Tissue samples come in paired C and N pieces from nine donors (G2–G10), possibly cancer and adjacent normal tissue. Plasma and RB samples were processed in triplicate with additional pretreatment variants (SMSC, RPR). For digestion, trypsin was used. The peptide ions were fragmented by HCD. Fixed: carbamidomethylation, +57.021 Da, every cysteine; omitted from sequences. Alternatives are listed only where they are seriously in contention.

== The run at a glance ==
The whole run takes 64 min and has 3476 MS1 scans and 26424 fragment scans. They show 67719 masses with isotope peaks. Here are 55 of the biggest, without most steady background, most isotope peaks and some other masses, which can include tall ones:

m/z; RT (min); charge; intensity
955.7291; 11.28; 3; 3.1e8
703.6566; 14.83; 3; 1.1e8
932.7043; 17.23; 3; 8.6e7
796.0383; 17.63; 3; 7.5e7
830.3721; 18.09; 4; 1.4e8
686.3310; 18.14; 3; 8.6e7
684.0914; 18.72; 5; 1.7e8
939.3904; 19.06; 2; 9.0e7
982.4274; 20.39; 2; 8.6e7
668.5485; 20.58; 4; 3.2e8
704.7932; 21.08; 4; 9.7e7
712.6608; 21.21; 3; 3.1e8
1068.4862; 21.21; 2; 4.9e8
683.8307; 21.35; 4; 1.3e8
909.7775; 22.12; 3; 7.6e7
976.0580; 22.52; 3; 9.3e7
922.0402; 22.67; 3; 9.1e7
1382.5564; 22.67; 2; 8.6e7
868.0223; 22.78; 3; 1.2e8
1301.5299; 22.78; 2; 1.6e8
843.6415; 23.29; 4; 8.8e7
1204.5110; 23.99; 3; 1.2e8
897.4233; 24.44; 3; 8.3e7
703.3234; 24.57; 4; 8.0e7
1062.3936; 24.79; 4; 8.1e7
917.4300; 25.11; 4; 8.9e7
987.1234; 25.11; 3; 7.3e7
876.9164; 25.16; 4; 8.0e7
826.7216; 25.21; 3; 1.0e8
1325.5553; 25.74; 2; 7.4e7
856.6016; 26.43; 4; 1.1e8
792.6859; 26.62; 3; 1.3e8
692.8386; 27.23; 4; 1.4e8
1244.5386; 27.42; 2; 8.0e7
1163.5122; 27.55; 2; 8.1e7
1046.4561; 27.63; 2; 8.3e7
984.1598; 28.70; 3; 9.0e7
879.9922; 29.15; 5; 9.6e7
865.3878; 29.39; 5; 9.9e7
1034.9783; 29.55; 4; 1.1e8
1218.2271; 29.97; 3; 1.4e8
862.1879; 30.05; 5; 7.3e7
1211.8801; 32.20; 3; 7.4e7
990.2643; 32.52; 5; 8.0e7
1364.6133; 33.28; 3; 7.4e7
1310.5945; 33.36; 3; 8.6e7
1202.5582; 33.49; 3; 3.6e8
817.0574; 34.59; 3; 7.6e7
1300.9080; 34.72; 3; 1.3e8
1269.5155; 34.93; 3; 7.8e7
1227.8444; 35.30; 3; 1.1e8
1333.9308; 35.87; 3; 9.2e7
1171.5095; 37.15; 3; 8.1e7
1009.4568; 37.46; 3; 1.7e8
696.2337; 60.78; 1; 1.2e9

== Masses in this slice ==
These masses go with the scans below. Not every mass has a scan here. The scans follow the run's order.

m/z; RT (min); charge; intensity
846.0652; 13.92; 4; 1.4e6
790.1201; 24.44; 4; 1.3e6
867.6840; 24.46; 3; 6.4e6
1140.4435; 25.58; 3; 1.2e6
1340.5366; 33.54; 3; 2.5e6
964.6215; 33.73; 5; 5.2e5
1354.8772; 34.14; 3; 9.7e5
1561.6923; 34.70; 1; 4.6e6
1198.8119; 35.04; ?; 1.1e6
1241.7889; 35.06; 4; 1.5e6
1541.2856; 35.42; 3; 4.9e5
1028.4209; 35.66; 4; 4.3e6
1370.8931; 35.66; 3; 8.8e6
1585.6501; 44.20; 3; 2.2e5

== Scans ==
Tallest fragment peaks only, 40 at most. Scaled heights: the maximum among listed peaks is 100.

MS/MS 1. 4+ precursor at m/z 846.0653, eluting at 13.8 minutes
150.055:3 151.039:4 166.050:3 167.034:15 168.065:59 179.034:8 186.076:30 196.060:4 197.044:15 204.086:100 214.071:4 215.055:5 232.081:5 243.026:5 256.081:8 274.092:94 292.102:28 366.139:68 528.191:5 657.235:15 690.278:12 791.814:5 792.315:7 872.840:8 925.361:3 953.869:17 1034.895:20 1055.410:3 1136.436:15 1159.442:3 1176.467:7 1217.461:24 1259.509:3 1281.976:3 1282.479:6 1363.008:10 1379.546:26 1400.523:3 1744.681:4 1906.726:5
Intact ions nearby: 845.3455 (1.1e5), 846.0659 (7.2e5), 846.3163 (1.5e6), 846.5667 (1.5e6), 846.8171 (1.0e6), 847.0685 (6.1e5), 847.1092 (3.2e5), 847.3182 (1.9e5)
Hits: unknown

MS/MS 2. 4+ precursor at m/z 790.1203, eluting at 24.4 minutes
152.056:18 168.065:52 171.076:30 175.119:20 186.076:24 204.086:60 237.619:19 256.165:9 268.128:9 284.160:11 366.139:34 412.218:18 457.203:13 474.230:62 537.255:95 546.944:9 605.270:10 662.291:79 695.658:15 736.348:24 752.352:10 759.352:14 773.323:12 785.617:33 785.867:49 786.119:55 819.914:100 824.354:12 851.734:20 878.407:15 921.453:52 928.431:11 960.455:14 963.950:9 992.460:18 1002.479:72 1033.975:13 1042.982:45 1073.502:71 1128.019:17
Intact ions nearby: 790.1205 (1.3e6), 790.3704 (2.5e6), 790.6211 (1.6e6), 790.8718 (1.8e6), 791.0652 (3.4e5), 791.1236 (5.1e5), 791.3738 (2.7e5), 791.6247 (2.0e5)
Hits:
#1 GGAGPP(+15.99)GP(+15.99)EGGKGAAGPP(+15.99)GPP(+15.99)GAAGTP(+15.99)GLQGMP(+15.99)GER: long shot
#2 GGAGPP(+15.99)GPEGGKGAAGP(+15.99)P(+15.99)GPP(+15.99)GAAGTP(+15.99)GLQGMP(+15.99)GER: long shot
Annotation (first sequence):
  171.076 internal-P(+15.99)G
  175.119 y1
  237.619 y4^2+
  268.128 internal-GPP(+15.99)
  284.160 internal-P(+15.99)GL
  412.218 internal-P(+15.99)GLQ
  457.203 y4-NH3
  474.230 y4
  537.255 y10^2+
  605.270 y5
  662.291 y6
  759.352 b19^2+
  773.323 y7-NH3
  785.617 precursor-H2O^4+
  785.867 precursor-NH3^4+
  786.119 precursor-NH3^4+ iso1
  928.431 b23^2+
  960.455 y9
  963.950 b24^2+
  992.460 b25^2+
  1033.975 b26-H2O^2+
  1042.982 b26^2+
  1073.502 y10
  1128.019 b28^2+

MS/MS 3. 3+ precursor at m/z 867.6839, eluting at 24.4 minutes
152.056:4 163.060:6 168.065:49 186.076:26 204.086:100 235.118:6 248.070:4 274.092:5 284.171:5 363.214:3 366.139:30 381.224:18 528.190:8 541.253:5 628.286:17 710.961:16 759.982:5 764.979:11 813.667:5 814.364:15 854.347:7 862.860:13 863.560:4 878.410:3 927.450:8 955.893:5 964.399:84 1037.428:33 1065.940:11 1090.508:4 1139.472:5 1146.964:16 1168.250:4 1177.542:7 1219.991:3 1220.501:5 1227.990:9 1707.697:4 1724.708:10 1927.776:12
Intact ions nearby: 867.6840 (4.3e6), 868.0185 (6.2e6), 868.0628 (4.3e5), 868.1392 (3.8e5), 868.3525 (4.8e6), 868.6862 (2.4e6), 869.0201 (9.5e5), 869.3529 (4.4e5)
Hits:
#1 CSGN(+876.32)ESYLWSCPHK: very likely
Annotation:
  168.065 ox HexNAc-2H2O
  186.076 ox HexNAc-H2O
  204.086 ox HexNAc
  235.118 internal-PH
  248.070 b2
  284.171 y2
  363.214 y3-H2O
  366.139 ox HexHexNAc
  381.224 y3
  528.190 ox Hex2HexNAc
  541.253 y4
  628.286 y5
  710.961 Y2^3+
  764.979 Y3^3+
  814.364 y6
  862.860 Y0^2+
  927.450 y7
  964.399 Y1^2+
  1037.428 Y1+Fuc^2+
  1065.940 Y2^2+
  1090.508 y8
  1146.964 Y3^2+
  1177.542 y9
  1227.990 Y4^2+
  1724.708 Y0
  1927.776 Y1

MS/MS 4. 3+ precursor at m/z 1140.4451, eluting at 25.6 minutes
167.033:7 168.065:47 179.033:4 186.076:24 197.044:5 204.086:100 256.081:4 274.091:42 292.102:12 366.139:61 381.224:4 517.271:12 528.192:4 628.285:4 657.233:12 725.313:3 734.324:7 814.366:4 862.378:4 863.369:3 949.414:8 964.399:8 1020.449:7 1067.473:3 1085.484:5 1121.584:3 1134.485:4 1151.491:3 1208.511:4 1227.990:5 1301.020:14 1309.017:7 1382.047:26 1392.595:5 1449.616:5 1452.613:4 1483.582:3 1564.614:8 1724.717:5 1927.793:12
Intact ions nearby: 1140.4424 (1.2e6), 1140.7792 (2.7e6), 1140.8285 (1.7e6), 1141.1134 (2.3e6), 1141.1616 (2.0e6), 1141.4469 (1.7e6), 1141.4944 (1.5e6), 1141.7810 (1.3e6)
Hits:
#1 CSGN(+1694.60)ESYLWSCPHK: very likely
Annotation:
  168.065 ox HexNAc-2H2O
  186.076 ox HexNAc-H2O
  204.086 ox HexNAc
  274.091 ox NeuAc-H2O
  292.102 ox NeuAc
  366.139 ox HexHexNAc
  381.224 y3
  528.192 ox Hex2HexNAc
  628.285 y5
  657.233 ox HexHexNAcNeuAc
  814.366 y6
  964.399 Y1^2+
  1227.990 Y4^2+
  1309.017 Y5^2+
  1724.717 Y0
  1927.793 Y1

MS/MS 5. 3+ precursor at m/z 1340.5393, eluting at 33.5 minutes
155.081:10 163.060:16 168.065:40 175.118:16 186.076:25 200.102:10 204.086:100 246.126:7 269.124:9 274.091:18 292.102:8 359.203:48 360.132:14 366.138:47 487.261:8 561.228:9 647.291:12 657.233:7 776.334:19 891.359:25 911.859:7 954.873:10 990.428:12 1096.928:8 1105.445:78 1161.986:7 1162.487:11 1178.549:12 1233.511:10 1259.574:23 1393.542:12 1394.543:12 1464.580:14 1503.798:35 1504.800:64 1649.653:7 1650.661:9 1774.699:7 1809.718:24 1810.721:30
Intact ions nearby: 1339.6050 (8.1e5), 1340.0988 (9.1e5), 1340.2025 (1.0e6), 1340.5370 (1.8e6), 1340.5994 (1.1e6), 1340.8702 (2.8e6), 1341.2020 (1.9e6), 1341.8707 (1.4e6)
Hits:
#1 AQCIYTGGSSYTCSCLPGFSGDGQACQDVDECQPSR isolated at M+1: very likely
Annotation:
  175.118 y1
  200.102 b2
  359.203 y3
  360.132 b3
  487.261 y4
  561.228 internal-PGFSGD
  647.291 y5
  776.334 y6
  891.359 y7
  954.873 y17^2+
  990.428 y8
  1096.928 y20-NH3^2+
  1105.445 y9
  1161.986 y21^2+
  1162.487 y21^2+ iso1
  1233.511 y10
  1393.542 y11
  1394.543 y11 iso1
  1464.580 y12
  1649.653 y14
  1650.661 y14 iso1
  1809.718 b16
  1810.721 b16 iso1

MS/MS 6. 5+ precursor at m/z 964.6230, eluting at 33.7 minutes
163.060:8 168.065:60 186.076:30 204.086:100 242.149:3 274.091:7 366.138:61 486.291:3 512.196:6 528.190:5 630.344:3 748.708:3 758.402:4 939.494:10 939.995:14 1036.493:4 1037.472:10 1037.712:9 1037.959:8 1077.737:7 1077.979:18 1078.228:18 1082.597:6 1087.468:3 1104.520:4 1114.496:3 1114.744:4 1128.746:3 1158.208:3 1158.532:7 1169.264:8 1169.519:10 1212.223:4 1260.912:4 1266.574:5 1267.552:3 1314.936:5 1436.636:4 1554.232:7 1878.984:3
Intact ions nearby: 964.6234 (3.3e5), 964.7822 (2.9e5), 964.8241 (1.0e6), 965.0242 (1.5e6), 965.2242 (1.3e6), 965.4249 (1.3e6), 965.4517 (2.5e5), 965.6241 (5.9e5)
Hits: no peptide assigned

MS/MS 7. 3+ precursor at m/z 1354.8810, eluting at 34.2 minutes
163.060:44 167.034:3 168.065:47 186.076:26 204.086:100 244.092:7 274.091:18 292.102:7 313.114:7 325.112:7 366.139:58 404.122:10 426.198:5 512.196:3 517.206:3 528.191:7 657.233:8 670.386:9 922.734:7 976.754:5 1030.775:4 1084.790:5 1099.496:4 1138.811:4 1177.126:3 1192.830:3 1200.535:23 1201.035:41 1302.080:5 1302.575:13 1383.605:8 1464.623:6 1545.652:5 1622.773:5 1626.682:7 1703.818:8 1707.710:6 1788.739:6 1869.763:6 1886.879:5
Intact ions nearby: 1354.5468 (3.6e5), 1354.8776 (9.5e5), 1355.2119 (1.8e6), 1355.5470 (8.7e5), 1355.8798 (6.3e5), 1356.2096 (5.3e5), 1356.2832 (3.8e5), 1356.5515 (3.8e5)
Hits: unknown

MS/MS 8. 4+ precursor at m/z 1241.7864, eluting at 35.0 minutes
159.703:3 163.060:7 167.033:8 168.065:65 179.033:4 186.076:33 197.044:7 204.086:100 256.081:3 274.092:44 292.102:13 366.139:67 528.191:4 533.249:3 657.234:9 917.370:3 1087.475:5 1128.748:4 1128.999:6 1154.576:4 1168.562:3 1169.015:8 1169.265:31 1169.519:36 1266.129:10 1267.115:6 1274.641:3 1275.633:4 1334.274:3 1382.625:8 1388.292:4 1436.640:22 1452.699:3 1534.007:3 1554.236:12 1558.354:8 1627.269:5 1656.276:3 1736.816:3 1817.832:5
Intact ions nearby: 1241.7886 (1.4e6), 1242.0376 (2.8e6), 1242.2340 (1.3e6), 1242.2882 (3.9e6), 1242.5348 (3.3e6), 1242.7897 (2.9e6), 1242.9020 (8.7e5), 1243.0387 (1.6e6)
Hits: not identified

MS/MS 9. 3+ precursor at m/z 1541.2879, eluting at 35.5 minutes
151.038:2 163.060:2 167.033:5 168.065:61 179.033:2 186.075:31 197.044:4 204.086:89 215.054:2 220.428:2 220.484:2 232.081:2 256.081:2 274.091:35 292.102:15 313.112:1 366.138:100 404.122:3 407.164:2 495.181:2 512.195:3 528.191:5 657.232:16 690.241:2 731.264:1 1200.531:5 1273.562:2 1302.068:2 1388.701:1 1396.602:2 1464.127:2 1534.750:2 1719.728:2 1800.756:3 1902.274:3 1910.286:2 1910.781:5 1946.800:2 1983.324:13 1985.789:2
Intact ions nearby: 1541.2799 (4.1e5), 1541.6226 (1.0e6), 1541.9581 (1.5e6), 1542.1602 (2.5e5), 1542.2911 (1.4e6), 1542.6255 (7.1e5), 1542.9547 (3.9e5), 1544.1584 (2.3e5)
Hits: none found

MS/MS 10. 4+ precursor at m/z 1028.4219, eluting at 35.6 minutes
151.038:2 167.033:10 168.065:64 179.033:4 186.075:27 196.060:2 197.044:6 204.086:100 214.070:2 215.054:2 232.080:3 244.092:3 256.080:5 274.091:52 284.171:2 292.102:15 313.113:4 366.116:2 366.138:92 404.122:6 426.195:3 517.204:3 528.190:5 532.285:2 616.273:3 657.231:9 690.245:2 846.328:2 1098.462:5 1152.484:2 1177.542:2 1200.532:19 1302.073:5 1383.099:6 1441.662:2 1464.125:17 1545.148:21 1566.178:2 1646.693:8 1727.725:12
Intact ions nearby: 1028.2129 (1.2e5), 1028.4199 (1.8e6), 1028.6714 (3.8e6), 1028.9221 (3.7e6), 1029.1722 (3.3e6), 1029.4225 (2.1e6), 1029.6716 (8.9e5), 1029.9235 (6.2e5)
Hits:
#1 DQCIVDDITYNVN(+1913.68)DTFHK: very likely
Annotation:
  168.065 ox HexNAc-2H2O
  186.075 ox HexNAc-H2O
  204.086 ox HexNAc
  244.092 b2
  274.091 ox NeuAc-H2O
  284.171 y2
  292.102 ox NeuAc
  366.138 ox HexHexNAc
  404.122 b3
  517.204 b4
  528.190 ox Hex2HexNAc
  532.285 y4
  616.273 b5
  657.231 ox HexHexNAcNeuAc
  846.328 b7
  1200.532 Y1^2+
  1302.073 Y2^2+
  1383.099 Y3^2+
  1464.125 Y4^2+
  1545.148 Y5^2+

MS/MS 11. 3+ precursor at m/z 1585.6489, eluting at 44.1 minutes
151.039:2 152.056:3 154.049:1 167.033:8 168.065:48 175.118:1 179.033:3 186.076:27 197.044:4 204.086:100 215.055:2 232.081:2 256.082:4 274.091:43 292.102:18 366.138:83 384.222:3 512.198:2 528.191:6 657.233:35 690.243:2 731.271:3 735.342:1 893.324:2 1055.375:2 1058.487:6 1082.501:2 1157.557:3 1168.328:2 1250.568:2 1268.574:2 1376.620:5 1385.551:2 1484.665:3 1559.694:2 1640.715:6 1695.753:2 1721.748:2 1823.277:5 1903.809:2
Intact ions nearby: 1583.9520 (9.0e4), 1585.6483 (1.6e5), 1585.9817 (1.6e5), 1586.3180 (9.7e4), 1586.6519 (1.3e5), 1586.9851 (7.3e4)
Hits: no confident match

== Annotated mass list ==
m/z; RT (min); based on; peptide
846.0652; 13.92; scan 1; unassigned
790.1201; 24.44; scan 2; GGAGPP(+15.99)GP(+15.99)EGGKGAAGPP(+15.99)GPP(+15.99)GAAGTP(+15.99)GLQGMP(+15.99)GER (only a guess)
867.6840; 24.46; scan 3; CSGN(+876.32)ESYLWSCPHK
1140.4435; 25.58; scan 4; CSGN(+1694.60)ESYLWSCPHK
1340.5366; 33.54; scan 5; AQCIYTGGSSYTCSCLPGFSGDGQACQDVDECQPSR isolated at M+1
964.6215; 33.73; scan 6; unassigned
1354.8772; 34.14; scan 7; unassigned
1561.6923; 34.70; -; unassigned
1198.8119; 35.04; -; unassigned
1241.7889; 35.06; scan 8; unassigned
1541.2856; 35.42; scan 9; unassigned
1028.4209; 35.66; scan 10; DQCIVDDITYNVN(+1913.68)DTFHK
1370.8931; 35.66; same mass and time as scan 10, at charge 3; DQCIVDDITYNVN(+1913.68)DTFHK
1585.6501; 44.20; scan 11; unassigned